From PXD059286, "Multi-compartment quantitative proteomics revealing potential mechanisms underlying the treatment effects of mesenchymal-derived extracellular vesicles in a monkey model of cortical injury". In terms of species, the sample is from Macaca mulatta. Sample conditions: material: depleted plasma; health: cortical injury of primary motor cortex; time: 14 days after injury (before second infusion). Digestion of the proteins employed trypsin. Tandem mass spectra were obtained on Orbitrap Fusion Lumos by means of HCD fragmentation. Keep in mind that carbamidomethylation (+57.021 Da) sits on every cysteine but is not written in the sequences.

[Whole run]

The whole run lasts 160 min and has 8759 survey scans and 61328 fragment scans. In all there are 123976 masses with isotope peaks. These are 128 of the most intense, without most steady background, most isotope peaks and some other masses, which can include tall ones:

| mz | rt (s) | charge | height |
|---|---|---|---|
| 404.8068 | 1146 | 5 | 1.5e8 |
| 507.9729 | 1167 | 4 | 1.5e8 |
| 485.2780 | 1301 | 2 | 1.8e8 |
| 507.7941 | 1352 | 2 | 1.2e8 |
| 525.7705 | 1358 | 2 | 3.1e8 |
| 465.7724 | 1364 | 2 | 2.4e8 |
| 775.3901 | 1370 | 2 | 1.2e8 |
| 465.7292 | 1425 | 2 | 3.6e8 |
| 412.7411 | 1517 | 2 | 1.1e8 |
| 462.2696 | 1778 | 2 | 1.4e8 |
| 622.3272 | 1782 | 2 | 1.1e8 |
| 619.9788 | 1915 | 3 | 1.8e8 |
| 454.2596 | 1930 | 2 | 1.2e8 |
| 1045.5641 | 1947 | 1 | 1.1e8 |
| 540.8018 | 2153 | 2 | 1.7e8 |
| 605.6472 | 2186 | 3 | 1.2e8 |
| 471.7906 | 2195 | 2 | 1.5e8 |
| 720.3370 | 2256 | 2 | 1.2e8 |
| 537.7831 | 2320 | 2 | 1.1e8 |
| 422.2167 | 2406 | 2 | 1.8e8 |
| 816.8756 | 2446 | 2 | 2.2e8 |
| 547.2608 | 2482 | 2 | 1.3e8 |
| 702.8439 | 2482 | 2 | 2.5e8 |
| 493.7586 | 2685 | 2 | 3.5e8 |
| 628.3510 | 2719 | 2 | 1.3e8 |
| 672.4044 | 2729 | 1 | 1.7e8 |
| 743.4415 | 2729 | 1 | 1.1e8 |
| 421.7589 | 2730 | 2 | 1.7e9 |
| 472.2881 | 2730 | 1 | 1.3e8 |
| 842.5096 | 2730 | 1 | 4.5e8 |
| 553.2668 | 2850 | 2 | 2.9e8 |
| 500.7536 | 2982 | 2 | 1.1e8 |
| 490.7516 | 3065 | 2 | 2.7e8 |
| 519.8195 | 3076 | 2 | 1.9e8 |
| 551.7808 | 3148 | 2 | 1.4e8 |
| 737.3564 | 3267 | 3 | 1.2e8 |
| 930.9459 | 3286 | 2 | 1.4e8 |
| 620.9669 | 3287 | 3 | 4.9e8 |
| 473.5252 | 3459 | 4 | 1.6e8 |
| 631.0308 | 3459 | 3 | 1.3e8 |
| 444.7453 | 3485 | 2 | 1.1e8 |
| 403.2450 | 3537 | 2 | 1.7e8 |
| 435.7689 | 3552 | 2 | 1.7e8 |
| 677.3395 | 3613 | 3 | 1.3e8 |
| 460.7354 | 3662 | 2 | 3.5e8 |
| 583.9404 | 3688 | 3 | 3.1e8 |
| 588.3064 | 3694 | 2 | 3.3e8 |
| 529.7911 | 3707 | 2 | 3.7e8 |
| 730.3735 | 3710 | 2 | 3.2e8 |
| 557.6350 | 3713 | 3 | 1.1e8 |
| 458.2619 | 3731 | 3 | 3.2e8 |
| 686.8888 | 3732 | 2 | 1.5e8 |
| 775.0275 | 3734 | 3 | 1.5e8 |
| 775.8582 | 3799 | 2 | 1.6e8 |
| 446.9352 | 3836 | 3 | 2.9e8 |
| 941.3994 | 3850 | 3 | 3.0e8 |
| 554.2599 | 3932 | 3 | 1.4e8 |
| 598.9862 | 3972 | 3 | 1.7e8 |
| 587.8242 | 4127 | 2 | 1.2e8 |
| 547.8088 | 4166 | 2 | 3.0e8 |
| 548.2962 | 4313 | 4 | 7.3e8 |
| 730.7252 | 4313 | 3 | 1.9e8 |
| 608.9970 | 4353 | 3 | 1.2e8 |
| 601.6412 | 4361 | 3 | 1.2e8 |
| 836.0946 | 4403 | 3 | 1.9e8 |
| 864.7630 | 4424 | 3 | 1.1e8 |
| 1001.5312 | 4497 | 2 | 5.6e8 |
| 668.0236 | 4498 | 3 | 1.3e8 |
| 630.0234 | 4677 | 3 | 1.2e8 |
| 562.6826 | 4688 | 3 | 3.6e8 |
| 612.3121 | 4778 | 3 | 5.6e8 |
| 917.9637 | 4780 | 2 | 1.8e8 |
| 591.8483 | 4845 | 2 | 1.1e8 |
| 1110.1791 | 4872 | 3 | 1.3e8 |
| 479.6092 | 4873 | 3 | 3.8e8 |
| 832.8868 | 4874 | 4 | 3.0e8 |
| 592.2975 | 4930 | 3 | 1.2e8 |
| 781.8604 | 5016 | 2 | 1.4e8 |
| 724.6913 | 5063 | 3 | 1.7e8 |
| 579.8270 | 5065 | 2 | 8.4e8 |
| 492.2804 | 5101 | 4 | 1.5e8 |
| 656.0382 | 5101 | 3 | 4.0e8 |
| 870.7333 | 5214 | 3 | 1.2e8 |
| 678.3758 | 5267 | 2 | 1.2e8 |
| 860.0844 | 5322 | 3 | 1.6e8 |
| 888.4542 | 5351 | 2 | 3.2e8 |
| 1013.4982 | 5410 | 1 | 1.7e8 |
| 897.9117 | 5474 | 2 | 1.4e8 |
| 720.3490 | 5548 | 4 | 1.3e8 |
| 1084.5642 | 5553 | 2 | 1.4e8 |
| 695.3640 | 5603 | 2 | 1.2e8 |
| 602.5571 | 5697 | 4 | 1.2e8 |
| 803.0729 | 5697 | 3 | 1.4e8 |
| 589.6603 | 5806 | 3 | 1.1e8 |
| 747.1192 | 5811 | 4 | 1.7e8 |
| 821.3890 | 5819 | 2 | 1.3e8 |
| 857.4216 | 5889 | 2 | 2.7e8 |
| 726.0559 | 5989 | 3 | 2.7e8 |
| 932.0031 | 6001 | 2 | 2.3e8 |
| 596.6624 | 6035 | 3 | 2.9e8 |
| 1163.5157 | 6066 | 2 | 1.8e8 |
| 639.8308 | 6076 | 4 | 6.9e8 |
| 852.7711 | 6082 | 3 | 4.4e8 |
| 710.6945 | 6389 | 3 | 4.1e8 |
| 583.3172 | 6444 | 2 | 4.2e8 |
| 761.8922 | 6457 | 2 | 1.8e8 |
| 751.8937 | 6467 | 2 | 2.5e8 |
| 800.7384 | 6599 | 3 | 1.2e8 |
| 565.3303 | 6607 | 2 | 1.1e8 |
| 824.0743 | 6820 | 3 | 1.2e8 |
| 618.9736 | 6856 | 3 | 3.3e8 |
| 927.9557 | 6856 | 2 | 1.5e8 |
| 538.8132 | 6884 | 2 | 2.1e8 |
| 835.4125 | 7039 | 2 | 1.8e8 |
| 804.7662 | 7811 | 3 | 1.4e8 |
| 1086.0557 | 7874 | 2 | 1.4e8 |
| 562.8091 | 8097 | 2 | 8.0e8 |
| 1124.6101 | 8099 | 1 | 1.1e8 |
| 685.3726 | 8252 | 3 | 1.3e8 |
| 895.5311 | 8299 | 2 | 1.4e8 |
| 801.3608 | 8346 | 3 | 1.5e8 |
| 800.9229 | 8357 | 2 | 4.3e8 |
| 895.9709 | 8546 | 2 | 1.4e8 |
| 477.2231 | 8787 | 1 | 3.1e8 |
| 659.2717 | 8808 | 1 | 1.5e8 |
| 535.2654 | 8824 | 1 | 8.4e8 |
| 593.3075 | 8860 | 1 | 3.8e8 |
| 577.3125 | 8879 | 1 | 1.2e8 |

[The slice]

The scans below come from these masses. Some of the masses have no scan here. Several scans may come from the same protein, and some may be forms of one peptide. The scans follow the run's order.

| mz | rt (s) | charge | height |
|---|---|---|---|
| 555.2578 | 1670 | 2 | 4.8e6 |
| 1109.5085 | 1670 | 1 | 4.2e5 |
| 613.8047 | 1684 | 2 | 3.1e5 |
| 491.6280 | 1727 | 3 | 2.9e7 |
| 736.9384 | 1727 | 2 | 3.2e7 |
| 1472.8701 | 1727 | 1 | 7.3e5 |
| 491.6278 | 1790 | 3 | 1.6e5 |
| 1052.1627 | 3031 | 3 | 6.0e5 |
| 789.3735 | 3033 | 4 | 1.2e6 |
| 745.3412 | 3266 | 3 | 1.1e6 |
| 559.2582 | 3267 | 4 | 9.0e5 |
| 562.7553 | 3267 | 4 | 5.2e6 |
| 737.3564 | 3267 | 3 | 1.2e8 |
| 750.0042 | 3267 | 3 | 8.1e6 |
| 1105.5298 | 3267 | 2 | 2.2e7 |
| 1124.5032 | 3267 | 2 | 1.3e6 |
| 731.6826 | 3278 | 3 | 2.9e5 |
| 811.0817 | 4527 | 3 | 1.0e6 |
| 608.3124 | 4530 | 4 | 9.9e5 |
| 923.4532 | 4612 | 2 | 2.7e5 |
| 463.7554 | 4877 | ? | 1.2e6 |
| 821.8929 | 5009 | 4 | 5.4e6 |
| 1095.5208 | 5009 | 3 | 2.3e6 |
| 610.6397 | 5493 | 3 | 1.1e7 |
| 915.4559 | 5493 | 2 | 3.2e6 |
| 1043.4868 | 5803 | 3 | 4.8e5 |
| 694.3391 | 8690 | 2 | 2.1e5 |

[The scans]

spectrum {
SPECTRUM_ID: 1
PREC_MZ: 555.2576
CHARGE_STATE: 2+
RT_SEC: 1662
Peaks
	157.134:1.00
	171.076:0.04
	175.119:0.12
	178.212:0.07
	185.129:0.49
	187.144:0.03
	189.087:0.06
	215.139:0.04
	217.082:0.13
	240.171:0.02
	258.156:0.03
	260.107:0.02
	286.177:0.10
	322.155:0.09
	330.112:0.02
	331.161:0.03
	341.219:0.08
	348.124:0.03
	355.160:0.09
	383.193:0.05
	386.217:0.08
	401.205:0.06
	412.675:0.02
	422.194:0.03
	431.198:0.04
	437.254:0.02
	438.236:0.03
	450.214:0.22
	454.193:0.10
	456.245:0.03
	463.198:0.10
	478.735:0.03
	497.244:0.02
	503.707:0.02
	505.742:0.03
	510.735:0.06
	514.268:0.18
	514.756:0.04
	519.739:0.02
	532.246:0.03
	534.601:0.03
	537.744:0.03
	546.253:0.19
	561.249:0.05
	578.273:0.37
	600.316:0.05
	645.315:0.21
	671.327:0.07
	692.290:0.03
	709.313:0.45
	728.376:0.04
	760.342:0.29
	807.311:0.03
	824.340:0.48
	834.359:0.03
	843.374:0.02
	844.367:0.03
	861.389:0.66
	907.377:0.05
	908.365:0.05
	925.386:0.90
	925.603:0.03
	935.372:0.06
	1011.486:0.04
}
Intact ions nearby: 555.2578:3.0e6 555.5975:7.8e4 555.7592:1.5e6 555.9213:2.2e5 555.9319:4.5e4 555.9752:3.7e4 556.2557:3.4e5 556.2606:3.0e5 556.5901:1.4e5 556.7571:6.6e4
Match: ALTDMQQM(ox)R 99%
Peak labels: 175.119 [y1], 322.155 [y2], 450.214 [y3], 578.273 [y4], 709.313 [y5], 355.160 [y5++], 824.340 [y6], 412.675 [y6++], 925.386 [y7], 463.198 [y7++], 519.739 [y8++], 185.129 [b2], 286.177 [b3], 401.205 [b4], 532.246 [b5], 258.156 [y2-CH4SO], 386.217 [y3-CH4SO], 561.249 [y4-NH3], 645.315 [y5-CH4SO], 692.290 [y5-NH3], 760.342 [y6-CH4SO], 807.311 [y6-NH3], 861.389 [y7-CH4SO], 907.377 [y7-H2O], 908.365 [y7-NH3], 431.198 [y7-CH4SO++], 454.193 [y7-H2O++], 510.735 [y8-H2O++], 383.193 [b4-H2O], 157.134 [a2], 546.253 [p-H2O++], 187.144 [int LT-CO], 189.087 [int TD-CO], 215.139 [int LT], 217.082 [int TD], 260.107 [int MQ], 330.112 [int TDM-H2O], 348.124 [int TDM]

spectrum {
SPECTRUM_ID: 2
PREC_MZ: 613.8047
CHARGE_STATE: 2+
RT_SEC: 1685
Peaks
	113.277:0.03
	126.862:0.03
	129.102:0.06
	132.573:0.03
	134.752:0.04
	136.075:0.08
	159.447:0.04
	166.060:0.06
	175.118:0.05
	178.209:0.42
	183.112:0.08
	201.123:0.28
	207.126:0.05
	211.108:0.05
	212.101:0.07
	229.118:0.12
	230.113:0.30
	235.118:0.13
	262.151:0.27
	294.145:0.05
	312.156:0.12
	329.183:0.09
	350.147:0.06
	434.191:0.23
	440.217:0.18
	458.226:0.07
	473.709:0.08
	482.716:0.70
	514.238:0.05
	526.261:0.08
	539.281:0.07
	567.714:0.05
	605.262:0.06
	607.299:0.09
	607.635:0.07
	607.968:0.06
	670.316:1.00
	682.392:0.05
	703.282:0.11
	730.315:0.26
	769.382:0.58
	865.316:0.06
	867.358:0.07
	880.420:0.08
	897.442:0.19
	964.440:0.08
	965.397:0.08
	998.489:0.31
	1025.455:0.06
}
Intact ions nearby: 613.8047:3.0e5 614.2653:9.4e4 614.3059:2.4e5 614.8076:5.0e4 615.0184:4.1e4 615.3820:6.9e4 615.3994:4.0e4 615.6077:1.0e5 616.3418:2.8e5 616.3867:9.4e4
Match: EVTQVGSTSYR 99%
Peak labels: 175.118 [y1], 526.261 [y4], 670.316 [y6], 769.382 [y7], 897.442 [y8], 998.489 [y9], 229.118 [b2], 458.226 [b4], 880.420 [y8-NH3], 211.108 [b2-H2O], 312.156 [b3-H2O], 440.217 [b4-H2O], 539.281 [b5-H2O], 201.123 [a2], 212.101 [int TQ-H2O], 230.113 [int TQ], 329.183 [int VTQ], 136.075 [imm. Y]

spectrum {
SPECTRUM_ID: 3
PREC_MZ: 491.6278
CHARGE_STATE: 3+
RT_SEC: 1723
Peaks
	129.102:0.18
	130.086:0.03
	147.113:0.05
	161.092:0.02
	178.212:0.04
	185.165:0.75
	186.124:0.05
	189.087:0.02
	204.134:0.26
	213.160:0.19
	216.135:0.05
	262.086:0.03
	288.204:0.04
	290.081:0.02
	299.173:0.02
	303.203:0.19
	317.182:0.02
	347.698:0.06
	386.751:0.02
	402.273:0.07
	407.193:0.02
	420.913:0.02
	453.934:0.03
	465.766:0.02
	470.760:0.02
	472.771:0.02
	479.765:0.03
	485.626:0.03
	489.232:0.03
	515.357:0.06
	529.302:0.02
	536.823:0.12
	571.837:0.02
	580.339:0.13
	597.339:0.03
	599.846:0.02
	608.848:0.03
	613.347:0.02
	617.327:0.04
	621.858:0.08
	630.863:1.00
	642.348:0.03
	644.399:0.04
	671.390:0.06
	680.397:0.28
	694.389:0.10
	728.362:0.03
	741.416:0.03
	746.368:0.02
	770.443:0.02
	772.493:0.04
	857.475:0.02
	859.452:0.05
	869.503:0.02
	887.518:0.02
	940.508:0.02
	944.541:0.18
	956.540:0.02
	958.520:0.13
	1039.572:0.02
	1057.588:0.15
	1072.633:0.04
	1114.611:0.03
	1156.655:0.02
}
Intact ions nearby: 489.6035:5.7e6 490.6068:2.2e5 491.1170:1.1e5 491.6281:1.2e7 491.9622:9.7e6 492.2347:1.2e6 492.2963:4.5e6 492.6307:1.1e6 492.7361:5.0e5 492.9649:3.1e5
Match: LVTSKGDKELVVGK 99%
Peak labels: 147.113 [y1], 204.134 [y2], 303.203 [y3], 402.273 [y4], 515.357 [y5], 644.399 [y6], 772.493 [y7], 386.751 [y7++], 887.518 [y8], 944.541 [y9], 472.771 [y9++], 1072.633 [y10], 536.823 [y10++], 580.339 [y11++], 630.863 [y12++], 420.913 [y12+++], 680.397 [y13++], 453.934 [y13+++], 213.160 [b2], 958.520 [b9], 479.765 [b9++], 129.102 [y1-H2O], 130.086 [y1-NH3], 186.124 [y2-H2O], 869.503 [y8-H2O], 621.858 [y12-H2O++], 671.390 [y13-H2O++], 940.508 [b9-H2O], 470.760 [b9-H2O++], 185.165 [a2], 485.626 [p-H2O+++], 161.092 [int TS-CO], 189.087 [int TS], 216.135 [int SK], 299.173 [int TSK-H2O], 317.182 [int TSK]

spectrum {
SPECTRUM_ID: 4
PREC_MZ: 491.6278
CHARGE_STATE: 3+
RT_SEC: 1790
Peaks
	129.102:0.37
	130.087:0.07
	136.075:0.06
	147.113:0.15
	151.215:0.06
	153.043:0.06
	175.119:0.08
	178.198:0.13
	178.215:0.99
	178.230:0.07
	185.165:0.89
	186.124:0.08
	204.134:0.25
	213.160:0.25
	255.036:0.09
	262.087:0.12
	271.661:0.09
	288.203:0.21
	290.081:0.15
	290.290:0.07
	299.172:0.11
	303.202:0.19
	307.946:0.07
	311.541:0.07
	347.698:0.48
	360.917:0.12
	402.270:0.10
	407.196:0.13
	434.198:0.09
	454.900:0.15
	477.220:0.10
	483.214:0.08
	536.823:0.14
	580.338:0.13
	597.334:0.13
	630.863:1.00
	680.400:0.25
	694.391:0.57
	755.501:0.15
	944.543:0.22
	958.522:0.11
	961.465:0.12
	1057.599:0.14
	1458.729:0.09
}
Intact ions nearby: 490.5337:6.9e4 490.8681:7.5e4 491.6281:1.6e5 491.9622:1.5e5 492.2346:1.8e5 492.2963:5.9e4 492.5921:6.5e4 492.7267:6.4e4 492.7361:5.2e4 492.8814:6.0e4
Same precursor as scan 3. Recurring here: that scan's y2, y3, y4, y9, y10++, y11++, y12++ and y13++.
Match: LVTSKGDKELVVGK 99%
Peak labels: 147.113 [y1], 204.134 [y2], 303.202 [y3], 402.270 [y4], 944.543 [y9], 536.823 [y10++], 580.338 [y11++], 630.863 [y12++], 680.400 [y13++], 213.160 [b2], 958.522 [b9], 129.102 [y1-H2O], 130.087 [y1-NH3], 186.124 [y2-H2O], 185.165 [a2]

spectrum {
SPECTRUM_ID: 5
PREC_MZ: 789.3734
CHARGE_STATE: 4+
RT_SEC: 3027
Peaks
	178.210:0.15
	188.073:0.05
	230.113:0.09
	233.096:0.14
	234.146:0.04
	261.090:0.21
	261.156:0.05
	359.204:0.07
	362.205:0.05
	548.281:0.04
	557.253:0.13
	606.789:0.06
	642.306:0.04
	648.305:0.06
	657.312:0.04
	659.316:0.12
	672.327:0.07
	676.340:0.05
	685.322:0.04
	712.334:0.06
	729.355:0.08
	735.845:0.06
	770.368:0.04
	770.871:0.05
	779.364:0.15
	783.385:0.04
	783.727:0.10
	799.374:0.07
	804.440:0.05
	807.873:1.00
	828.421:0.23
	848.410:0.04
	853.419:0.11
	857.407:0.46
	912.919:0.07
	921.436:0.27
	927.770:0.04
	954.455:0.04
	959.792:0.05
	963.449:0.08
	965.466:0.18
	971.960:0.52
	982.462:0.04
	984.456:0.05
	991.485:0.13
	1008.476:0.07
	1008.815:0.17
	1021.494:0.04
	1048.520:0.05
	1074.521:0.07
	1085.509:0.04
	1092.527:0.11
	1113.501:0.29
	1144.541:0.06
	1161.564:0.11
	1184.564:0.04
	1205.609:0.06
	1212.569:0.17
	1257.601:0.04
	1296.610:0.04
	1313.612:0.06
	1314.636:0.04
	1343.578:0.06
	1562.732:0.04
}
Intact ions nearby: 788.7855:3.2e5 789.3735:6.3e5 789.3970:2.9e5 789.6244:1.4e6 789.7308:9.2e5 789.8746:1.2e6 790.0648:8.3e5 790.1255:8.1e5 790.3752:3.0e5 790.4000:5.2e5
Match: MELERPGGNEVTQVGSTSYRTGSETESPR 99%
Peak labels: 359.204 [y3], 685.322 [y12++], 735.845 [y13++], 779.364 [y14++], 807.873 [y15++], 857.407 [y16++], 921.436 [y17++], 971.960 [y18++], 648.305 [y18+++], 1021.494 [y19++], 927.770 [y26+++], 965.466 [y27+++], 1008.476 [y28+++], 261.090 [b2], 659.316 [b5], 984.456 [b9], 1113.501 [b10], 557.253 [b10++], 1212.569 [b11], 606.789 [b11++], 1313.612 [b12], 657.312 [b12++], 770.871 [b14++], 848.410 [y16-H2O++], 912.919 [y17-NH3++], 712.334 [b13-H2O++], 233.096 [a2], 1085.509 [a10], 230.113 [int TQ], 1008.815 [y28+++ isotope]
Probable second peptide in the scan: LRTEGDGVYTLNNEKQWTNK (3+, m/z 789.40): 261.156 [y2], 362.205 [y3], 548.281 [y4], 672.327 [b6], 676.340 [y5], 729.355 [b7], 804.440 [y6], 828.421 [b8], 991.485 [b9], 1092.527 [b10], 1161.564 [y9], 1205.609 [b11]

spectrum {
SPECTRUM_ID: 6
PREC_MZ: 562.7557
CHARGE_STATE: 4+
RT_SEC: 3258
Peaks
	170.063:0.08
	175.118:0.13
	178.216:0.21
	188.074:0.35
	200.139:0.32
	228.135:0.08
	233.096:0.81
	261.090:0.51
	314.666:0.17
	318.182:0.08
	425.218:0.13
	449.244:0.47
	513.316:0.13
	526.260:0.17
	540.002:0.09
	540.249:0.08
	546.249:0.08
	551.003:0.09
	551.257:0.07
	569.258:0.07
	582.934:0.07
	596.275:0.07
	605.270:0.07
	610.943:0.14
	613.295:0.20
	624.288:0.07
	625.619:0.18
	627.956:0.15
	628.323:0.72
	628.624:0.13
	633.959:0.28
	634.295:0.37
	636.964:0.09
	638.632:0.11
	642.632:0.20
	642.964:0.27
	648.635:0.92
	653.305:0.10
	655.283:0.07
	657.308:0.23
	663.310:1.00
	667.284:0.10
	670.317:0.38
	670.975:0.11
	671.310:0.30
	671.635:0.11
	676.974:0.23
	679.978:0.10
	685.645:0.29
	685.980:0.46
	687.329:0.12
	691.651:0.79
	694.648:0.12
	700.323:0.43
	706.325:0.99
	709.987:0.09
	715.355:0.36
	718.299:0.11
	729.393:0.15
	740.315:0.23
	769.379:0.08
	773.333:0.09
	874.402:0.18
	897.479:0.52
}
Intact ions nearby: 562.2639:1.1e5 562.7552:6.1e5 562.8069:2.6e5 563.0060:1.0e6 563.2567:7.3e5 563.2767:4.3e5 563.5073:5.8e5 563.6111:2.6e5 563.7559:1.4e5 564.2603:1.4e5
Relative to scan 5, this peptide measures about 906.47 Da lighter. The peaks in common include scan 5's b2. Moved by the same mass, divided by the ion's charge: that scan's y26+++ to 625.619 (y17+++ here), y27+++ to 663.310 (y18+++ here), y28+++ to 706.325 (y19+++ here).
Match: MELERPGGNEVTQVGSTSYR, carrying a calcium ion in place of two protons (+37.947 Da) at an undetermined site 90%
Peak labels: 175.118 [y1], 425.218 [y3], 526.260 [y4], 613.295 [y5], 670.317 [y6], 769.379 [y7], 625.619 [y17+++], 663.310 [y18+++], 706.325 [y19+++], 261.090 [b2], 740.315 [b13++], 596.275 [y5-NH3], 667.284 [b12-H2O++], 233.096 [a2]

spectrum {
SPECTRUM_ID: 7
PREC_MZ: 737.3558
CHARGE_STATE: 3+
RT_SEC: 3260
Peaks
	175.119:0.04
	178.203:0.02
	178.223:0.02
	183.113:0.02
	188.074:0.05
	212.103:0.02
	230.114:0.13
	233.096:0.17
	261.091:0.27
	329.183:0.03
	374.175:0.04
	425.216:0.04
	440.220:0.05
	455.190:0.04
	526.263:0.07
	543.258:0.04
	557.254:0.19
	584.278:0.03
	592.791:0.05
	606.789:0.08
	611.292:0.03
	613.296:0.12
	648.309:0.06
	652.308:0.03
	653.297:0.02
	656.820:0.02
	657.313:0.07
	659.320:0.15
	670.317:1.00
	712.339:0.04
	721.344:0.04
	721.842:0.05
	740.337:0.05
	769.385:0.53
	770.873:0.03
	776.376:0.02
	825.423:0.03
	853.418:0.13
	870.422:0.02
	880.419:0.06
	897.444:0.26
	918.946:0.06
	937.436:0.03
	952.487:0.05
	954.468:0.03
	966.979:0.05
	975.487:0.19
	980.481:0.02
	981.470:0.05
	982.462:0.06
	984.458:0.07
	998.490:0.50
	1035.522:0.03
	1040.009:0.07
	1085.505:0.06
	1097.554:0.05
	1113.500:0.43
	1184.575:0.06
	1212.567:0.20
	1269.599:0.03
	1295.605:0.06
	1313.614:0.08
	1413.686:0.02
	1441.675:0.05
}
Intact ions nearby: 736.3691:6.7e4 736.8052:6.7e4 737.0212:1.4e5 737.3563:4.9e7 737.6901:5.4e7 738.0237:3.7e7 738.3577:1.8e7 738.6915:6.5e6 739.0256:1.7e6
Relative to scan 6, this peptide measures about 37.95 Da lighter. The peaks in common include scan 6's b2, y1, y3, y4, y5, y6 and y7. Shifted by that mass, divided by the ion's charge: scan 6's b13++ to 721.344.
Match: MELERPGGNEVTQVGSTSYR 99%
Peak labels: 175.119 [y1], 425.216 [y3], 526.263 [y4], 613.296 [y5], 670.317 [y6], 769.385 [y7], 897.444 [y8], 998.490 [y9], 1097.554 [y10], 776.376 [y15++], 918.946 [y17++], 975.487 [y18++], 1040.009 [y19++], 261.091 [b2], 374.175 [b3], 659.320 [b5], 870.422 [b8], 984.458 [b9], 1113.500 [b10], 557.254 [b10++], 1212.567 [b11], 606.789 [b11++], 1313.614 [b12], 657.313 [b12++], 1441.675 [b13], 721.344 [b13++], 770.873 [b14++], 652.308 [y6-H2O], 880.419 [y8-NH3], 440.220 [y8-H2O++], 980.481 [y9-H2O], 981.470 [y9-NH3], 966.979 [y18-NH3++], 1295.605 [b12-H2O], 648.309 [b12-H2O++], 712.339 [b13-H2O++], 233.096 [a2], 1085.505 [a10], 1184.575 [a11], 1413.686 [a13], 212.103 [int PGG], 230.114 [int TQ], 329.183 [int VTQ], 455.190 [int PGGNE], 721.842 [b13++ isotope]

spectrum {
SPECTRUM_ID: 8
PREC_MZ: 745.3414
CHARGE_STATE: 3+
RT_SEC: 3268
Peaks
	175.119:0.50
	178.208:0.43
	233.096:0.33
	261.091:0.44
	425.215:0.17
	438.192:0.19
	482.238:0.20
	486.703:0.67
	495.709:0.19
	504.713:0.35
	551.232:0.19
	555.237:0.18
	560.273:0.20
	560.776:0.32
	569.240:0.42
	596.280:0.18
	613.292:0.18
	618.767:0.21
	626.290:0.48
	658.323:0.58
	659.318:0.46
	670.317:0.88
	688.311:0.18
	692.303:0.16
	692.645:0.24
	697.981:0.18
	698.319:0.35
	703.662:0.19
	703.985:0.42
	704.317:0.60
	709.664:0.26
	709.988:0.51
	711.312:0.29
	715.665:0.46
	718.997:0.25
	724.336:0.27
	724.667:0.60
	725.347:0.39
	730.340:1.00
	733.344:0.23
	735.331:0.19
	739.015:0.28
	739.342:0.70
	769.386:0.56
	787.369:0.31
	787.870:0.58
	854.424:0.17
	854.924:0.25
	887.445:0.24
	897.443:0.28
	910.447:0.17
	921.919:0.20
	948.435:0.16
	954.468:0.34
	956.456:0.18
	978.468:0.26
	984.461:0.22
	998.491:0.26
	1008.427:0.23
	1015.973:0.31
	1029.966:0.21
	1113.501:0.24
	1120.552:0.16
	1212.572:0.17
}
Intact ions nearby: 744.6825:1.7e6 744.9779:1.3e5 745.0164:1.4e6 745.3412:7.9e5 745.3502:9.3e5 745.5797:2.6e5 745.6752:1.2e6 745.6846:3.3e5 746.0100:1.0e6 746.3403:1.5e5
Compared with scan 7, the neutral mass is about 23.96 Da heavier. Shared peaks include that scan's b9, y1, y3, y5, y6, y7, y8 and y9. Moved by the same mass, divided by the ion's charge: scan 7's b11++ to 618.767.
Match: MELERPGGNEVTQVGSTSYR with an aluminium ion in place of three protons (+23.958 Da) (unlocalised) 90%
Peak labels: 175.119 [y1], 425.215 [y3], 613.292 [y5], 670.317 [y6], 769.386 [y7], 897.443 [y8], 998.491 [y9], 711.312 [y13++], 261.091 [b2], 659.318 [b5], 984.461 [b9], 618.767 [b11++], 921.919 [y17-H2O++], 978.468 [y18-H2O++], 233.096 [a2], 956.456 [a9], 739.342 [p-H2O+++]

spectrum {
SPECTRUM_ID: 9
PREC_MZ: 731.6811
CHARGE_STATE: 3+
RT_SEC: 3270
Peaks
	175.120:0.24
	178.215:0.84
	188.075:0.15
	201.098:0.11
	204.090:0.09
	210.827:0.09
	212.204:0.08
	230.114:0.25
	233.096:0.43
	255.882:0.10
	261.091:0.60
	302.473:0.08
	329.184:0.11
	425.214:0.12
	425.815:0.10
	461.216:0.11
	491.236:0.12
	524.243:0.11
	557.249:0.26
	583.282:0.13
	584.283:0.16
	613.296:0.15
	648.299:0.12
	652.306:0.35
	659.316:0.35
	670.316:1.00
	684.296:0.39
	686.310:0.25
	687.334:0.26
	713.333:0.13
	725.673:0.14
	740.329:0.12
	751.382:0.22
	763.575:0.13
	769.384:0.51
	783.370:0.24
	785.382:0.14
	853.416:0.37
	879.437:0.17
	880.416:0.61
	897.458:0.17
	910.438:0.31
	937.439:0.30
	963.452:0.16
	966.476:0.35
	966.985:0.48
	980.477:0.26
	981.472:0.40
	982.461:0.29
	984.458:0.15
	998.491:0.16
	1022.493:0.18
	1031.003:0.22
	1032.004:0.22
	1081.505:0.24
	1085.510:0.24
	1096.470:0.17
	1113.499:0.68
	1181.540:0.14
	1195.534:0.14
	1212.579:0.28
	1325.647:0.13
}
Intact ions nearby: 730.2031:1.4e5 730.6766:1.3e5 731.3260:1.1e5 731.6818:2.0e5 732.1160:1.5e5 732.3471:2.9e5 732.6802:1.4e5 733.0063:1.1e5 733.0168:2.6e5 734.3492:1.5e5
Relative to scan 7, this peptide measures about 17.02 Da lighter. Recurring here: scan 7's b10, b10++, b11, y1, y3, y5, y6 and y7. Moved by the same mass, divided by the ion's charge: scan 7's y8 to 880.416, y9 to 981.472, y17++ to 910.438, y18++ to 966.985.
Match: MELERPGGNEVTQ(-nh3)VGSTSYR 70%
Peak labels: 175.120 [y1], 425.214 [y3], 613.296 [y5], 670.316 [y6], 769.384 [y7], 880.416 [y8], 981.472 [y9], 491.236 [y9++], 910.438 [y17++], 966.985 [y18++], 261.091 [b2], 659.316 [b5], 984.458 [b9], 1113.499 [b10], 557.249 [b10++], 1212.579 [b11], 652.306 [y6-H2O], 751.382 [y7-H2O], 963.452 [y9-H2O], 1022.493 [y19-H2O++], 1096.470 [b10-NH3], 1195.534 [b11-NH3], 648.299 [b12-H2O++], 233.096 [a2], 1085.510 [a10], 725.673 [p-H2O+++]

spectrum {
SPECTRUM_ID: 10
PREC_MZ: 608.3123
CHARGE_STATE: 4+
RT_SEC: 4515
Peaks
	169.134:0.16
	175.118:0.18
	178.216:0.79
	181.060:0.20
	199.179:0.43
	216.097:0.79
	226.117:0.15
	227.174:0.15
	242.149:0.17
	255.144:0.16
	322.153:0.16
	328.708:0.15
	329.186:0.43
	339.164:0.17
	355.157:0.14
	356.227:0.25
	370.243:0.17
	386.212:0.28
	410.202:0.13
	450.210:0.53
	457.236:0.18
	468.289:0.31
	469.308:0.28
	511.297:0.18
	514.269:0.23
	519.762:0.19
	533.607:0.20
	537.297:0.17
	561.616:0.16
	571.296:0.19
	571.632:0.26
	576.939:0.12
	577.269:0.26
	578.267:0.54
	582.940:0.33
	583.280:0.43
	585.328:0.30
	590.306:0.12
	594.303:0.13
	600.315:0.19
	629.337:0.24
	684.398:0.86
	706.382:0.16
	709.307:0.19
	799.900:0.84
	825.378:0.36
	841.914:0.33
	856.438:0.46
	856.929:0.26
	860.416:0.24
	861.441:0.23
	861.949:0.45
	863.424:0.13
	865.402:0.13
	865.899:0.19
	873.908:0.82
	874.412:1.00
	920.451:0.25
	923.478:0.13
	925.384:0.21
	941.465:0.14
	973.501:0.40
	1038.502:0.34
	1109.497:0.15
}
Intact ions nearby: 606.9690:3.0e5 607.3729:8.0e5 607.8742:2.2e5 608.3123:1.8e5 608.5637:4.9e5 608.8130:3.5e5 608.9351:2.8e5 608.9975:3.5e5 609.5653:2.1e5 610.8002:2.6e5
Against scan 1, this peptide measures about 1320.72 Da heavier. The peaks in common include that scan's y1, y2, y3, y4, y5, y5++ and y7.
Match: SQLQKVPPEWKALTDMQQM(ox)R 99%
Peak labels: 175.118 [y1], 322.153 [y2], 450.210 [y3], 578.267 [y4], 709.307 [y5], 355.157 [y5++], 925.384 [y7], 1109.497 [y9], 825.378 [y13++], 873.908 [y14++], 582.940 [y14+++], 216.097 [b2], 329.186 [b3], 457.236 [b4], 585.328 [b5], 684.398 [b6], 861.441 [b15++], 386.212 [y3-CH4SO], 514.269 [y4-CH4SO], 841.914 [y14-CH4SO++], 865.402 [y14-NH3++], 356.227 [int QKV], 370.243 [int LQK], 469.308 [int LQKV], 861.949 [b15++ isotope], 865.899 [y14-NH3++ isotope], 874.412 [y14++ isotope]

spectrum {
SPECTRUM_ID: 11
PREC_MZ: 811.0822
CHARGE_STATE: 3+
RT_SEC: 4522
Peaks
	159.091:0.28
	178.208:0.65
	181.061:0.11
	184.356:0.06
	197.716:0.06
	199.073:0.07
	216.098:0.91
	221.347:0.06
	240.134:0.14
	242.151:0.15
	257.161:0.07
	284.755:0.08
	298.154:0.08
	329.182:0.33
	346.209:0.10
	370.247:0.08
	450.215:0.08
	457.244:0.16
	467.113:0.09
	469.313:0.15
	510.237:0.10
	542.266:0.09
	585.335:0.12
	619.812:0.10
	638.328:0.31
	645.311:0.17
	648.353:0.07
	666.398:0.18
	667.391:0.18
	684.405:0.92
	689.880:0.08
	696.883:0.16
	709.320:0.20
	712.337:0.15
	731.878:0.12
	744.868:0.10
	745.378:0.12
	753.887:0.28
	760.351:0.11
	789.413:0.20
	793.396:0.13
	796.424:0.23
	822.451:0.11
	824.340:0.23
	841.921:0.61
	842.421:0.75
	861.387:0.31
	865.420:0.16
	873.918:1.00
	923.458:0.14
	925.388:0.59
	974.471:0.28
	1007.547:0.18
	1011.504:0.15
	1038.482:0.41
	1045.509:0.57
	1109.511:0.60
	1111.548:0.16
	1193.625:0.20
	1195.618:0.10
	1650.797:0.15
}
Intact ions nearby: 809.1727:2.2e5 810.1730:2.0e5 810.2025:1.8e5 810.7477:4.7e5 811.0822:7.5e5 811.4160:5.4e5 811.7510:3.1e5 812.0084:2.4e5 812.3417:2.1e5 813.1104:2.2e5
Match: SQLQKVPPEWKALTDMQQM(ox)R isolated at M+1 85%; alternatively SQLQKVPPEWKALTDM(ox)QQMR isolated at M+1 10%
Peak labels, assuming the first: 450.215 [y3], 709.320 [y5], 824.340 [y6], 925.388 [y7], 1038.482 [y8], 1109.511 [y9], 712.337 [y11++], 873.918 [y14++], 923.458 [y15++], 216.098 [b2], 329.182 [b3], 457.244 [b4], 585.335 [b5], 684.405 [b6], 1007.547 [b9], 1193.625 [b10], 696.883 [b12++], 645.311 [y5-CH4SO], 861.387 [y7-CH4SO], 974.471 [y8-CH4SO], 1045.509 [y9-CH4SO], 841.921 [y14-CH4SO++], 865.420 [y14-NH3++], 199.073 [b2-NH3], 666.398 [b6-H2O], 789.413 [p-CH4SO+++], 242.151 [int QL], 257.161 [int QK], 370.247 [int LQK], 469.313 [int LQKV], 510.237 [int PPEW], 638.328 [int PPEWK], 159.091 [imm. W], 842.421 [y14-CH4SO++ isotope]

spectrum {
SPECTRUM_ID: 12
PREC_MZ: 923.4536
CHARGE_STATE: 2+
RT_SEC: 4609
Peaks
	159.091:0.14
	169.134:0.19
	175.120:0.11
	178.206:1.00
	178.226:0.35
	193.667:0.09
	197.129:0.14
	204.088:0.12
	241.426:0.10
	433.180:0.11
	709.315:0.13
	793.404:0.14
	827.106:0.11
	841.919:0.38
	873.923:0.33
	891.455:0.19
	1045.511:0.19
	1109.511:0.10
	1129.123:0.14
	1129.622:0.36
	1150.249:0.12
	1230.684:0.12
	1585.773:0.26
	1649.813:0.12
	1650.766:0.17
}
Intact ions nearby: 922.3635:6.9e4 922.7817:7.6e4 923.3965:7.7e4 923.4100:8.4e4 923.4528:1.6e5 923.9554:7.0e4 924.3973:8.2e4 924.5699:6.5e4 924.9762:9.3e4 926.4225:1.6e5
Relative to scan 10, the neutral mass is about 584.33 Da lighter. The peaks in common include scan 10's y1, y5, y9 and y14++.
Match: VPPEWKALTDMQQM(ox)R 55%; alternatively VPPEWKALTDM(ox)QQMR 35%
Peak labels, assuming the first: 175.120 [y1], 709.315 [y5], 1109.511 [y9], 873.923 [y14++], 197.129 [b2], 1045.511 [y9-CH4SO], 841.919 [y14-CH4SO++], 169.134 [a2], 891.455 [p-CH4SO++], 159.091 [imm. W]

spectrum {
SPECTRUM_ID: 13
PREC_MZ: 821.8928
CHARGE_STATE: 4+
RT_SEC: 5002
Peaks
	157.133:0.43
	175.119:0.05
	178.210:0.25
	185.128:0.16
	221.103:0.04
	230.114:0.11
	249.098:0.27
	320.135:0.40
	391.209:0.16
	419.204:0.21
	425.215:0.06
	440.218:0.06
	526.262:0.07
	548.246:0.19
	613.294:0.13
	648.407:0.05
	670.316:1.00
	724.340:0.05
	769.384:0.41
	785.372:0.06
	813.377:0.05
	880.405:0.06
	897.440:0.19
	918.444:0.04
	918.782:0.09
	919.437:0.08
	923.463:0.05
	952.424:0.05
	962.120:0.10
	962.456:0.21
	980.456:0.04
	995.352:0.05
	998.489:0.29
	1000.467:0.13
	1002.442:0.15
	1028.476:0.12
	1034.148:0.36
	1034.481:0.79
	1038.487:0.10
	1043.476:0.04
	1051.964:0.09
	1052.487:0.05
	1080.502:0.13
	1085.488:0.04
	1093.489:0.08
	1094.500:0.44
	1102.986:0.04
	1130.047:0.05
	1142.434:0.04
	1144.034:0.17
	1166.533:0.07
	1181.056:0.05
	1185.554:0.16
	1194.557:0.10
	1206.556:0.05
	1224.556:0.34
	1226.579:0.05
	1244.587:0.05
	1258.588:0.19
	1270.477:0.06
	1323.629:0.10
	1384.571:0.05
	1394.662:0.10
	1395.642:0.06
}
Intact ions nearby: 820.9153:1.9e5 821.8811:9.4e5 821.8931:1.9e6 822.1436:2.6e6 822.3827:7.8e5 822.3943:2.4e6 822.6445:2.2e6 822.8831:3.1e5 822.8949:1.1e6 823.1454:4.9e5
Compared with scan 7, the neutral mass is about 1074.50 Da heavier. Recurring here: that scan's y1, y3, y4, y5, y6, y7, y8 and y9. Moved by the same mass, divided by the ion's charge: that scan's b10++ to 1094.500 (b19++ here), b11++ to 1144.034 (b20++ here), b12++ to 1194.557 (b21++ here), b13++ to 1258.588 (b22++ here).
Match: ALTDMQQMRMELERPGGNEVTQVGSTSYR 99%
Peak labels: 175.119 [y1], 425.215 [y3], 526.262 [y4], 613.294 [y5], 670.316 [y6], 769.384 [y7], 897.440 [y8], 998.489 [y9], 918.444 [y24+++], 962.120 [y25+++], 1000.467 [y26+++], 1034.148 [y27+++], 185.128 [b2], 1094.500 [b19++], 1144.034 [b20++], 1194.557 [b21++], 1258.588 [b22++], 440.218 [y8-H2O++], 1323.629 [y12-NH3], 1085.488 [b19-H2O++], 1185.554 [b21-H2O++], 157.133 [a2], 230.114 [int TQ], 918.782 [y24+++ isotope], 962.456 [y25+++ isotope], 1034.481 [y27+++ isotope]

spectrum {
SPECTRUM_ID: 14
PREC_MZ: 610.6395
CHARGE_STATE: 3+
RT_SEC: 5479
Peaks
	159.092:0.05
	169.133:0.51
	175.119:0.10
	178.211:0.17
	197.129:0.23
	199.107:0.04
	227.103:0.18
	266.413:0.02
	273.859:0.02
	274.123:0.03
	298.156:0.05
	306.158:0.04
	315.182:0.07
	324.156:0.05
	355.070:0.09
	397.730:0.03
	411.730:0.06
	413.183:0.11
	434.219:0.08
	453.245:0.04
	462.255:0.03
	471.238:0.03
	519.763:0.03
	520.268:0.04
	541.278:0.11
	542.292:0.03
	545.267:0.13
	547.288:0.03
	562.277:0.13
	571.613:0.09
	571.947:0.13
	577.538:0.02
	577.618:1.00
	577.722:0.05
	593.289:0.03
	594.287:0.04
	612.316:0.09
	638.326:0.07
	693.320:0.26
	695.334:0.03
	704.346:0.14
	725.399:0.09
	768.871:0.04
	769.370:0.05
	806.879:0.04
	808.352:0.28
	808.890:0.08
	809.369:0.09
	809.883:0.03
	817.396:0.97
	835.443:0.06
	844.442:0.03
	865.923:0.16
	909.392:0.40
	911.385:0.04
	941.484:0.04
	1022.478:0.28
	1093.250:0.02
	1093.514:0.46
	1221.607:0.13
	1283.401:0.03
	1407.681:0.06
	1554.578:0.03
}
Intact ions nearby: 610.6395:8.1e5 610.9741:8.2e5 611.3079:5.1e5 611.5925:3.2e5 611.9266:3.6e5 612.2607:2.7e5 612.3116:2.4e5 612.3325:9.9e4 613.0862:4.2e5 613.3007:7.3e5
Match: VPPEWKALTDMQQMR 99%
Peak labels: 175.119 [y1], 306.158 [y2], 434.219 [y3], 562.277 [y4], 693.320 [y5], 808.352 [y6], 909.392 [y7], 1022.478 [y8], 1093.514 [y9], 1221.607 [y10], 1407.681 [y11], 704.346 [y11++], 768.871 [y12++], 817.396 [y13++], 545.267 [y13+++], 865.923 [y14++], 577.618 [y14+++], 197.129 [b2], 808.890 [y13-NH3++], 169.133 [a2], 199.107 [int PE-CO], 227.103 [int PE], 315.182 [int WK], 324.156 [int PPE], 413.183 [int PEW], 541.278 [int PEWK], 612.316 [int PEWKA], 638.326 [int PPEWK], 725.399 [int PEWKAL], 159.092 [imm. W], 769.370 [y12++ isotope]

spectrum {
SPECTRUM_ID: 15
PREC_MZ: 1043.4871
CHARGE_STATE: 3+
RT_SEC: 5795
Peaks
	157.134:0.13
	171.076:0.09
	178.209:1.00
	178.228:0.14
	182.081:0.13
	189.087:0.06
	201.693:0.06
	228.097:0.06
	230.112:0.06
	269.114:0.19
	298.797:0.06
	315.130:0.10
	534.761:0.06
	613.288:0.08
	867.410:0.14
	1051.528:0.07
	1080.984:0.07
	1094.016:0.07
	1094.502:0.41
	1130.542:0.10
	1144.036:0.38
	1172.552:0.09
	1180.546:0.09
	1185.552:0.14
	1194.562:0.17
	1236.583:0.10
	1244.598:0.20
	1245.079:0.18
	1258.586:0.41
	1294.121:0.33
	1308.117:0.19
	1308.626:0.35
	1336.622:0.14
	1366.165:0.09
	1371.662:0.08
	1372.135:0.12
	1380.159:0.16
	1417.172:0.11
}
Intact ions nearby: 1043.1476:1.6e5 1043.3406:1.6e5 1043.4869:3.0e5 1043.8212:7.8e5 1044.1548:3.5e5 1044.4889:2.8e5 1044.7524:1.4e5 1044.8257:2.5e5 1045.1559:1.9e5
Relative to scan 13, this peptide measures about 156.10 Da lighter. The peaks in common include that scan's b19++, b20++, b21++ and b22++. Moved by the same mass: scan 13's y3 to 269.114 (y2 here), y7 to 613.288 (y6 here).
Match: ALTDMQQMRMELERPGGNEVTQVGSTSY 90%
Peak labels: 182.081 [y1], 269.114 [y2], 613.288 [y6], 867.410 [b14++], 1094.502 [b19++], 1144.036 [b20++], 1194.562 [b21++], 1258.586 [b22++], 1308.117 [b23++], 1336.622 [b24++], 1380.159 [b25++], 1185.552 [b21-H2O++], 157.134 [a2], 171.076 [int ST-H2O], 189.087 [int ST], 230.112 [int TQ], 1308.626 [b23++ isotope]

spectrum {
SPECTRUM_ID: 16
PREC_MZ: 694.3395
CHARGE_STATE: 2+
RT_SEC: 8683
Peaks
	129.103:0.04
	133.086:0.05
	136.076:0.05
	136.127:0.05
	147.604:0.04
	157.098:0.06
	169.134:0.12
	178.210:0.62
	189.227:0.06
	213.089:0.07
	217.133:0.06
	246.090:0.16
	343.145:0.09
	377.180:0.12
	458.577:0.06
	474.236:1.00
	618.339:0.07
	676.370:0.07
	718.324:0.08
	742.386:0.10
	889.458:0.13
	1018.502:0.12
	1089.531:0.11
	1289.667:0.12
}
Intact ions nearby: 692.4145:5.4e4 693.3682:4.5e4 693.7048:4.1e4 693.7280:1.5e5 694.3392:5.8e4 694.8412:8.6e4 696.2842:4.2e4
Match: MNPVPDLFPPNF 80%
Peak labels: 377.180 [y3], 474.236 [y4], 246.090 [b2], 343.145 [b3]

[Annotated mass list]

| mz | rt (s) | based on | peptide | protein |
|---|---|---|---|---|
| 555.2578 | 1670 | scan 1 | ALTDMQQM(ox)R | FGA |
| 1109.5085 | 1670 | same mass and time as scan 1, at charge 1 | ALTDMQQM(ox)R | FGA |
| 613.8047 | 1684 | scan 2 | EVTQVGSTSYR | FGA |
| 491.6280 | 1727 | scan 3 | LVTSKGDKELVVGK | FGA |
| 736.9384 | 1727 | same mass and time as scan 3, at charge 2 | LVTSKGDKELVVGK | FGA |
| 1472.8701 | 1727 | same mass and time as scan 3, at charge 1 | LVTSKGDKELVVGK | FGA |
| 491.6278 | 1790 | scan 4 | LVTSKGDKELVVGK | FGA |
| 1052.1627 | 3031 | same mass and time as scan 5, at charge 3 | MELERPGGNEVTQVGSTSYRTGSETESPR | FGA |
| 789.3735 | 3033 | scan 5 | MELERPGGNEVTQVGSTSYRTGSETESPR | FGA |
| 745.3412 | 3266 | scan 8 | MELERPGGNEVTQVGSTSYR, carrying an aluminium ion in place of three protons (+23.958 Da) at an undetermined site | FGA |
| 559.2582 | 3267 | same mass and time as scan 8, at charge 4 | MELERPGGNEVTQVGSTSYR + an aluminium ion in place of three protons (+23.958 Da) (site open) | FGA |
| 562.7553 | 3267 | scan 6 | MELERPGGNEVTQVGSTSYR with a calcium ion in place of two protons (+37.947 Da); the site is not settled | FGA |
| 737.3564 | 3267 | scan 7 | MELERPGGNEVTQVGSTSYR | FGA |
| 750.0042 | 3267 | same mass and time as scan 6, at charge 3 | MELERPGGNEVTQVGSTSYR + a calcium ion in place of two protons (+37.947 Da) (site open) | FGA |
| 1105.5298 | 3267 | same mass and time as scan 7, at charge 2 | MELERPGGNEVTQVGSTSYR | FGA |
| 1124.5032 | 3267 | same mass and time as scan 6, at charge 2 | MELERPGGNEVTQVGSTSYR with a calcium ion in place of two protons (+37.947 Da) (unlocalised) | FGA |
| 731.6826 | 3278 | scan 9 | MELERPGGNEVTQ(-nh3)VGSTSYR (uncertain) | FGA, if the peptide is right |
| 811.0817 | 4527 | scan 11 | SQLQKVPPEWKALTDMQQM(ox)R isolated at M+1 (site uncertain) | FGA |
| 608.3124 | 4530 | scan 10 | SQLQKVPPEWKALTDMQQM(ox)R | FGA |
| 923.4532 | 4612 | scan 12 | VPPEWKALTDMQQM(ox)R (site uncertain) | FGA |
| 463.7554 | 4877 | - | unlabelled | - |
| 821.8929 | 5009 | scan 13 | ALTDMQQMRMELERPGGNEVTQVGSTSYR | FGA |
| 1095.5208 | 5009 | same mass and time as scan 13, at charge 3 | ALTDMQQMRMELERPGGNEVTQVGSTSYR | FGA |
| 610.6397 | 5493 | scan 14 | VPPEWKALTDMQQMR | FGA |
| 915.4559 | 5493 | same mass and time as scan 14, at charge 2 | VPPEWKALTDMQQMR | FGA |
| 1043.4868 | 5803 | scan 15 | ALTDMQQMRMELERPGGNEVTQVGSTSY | FGA |
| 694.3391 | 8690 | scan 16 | MNPVPDLFPPNF (uncertain) | FGA, if the peptide is right |

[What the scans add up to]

- Scans 1, 2, 3, 4, 5, 6, 7, 8, 10, 11, 12, 13, 14 and 15: 9 peptides of Fibrinogen alpha chain (FGA, F6UZ60). These scans cover residues 266-314 and 499-512 of its 928 residues. Scans 9 and 16 may belong here too.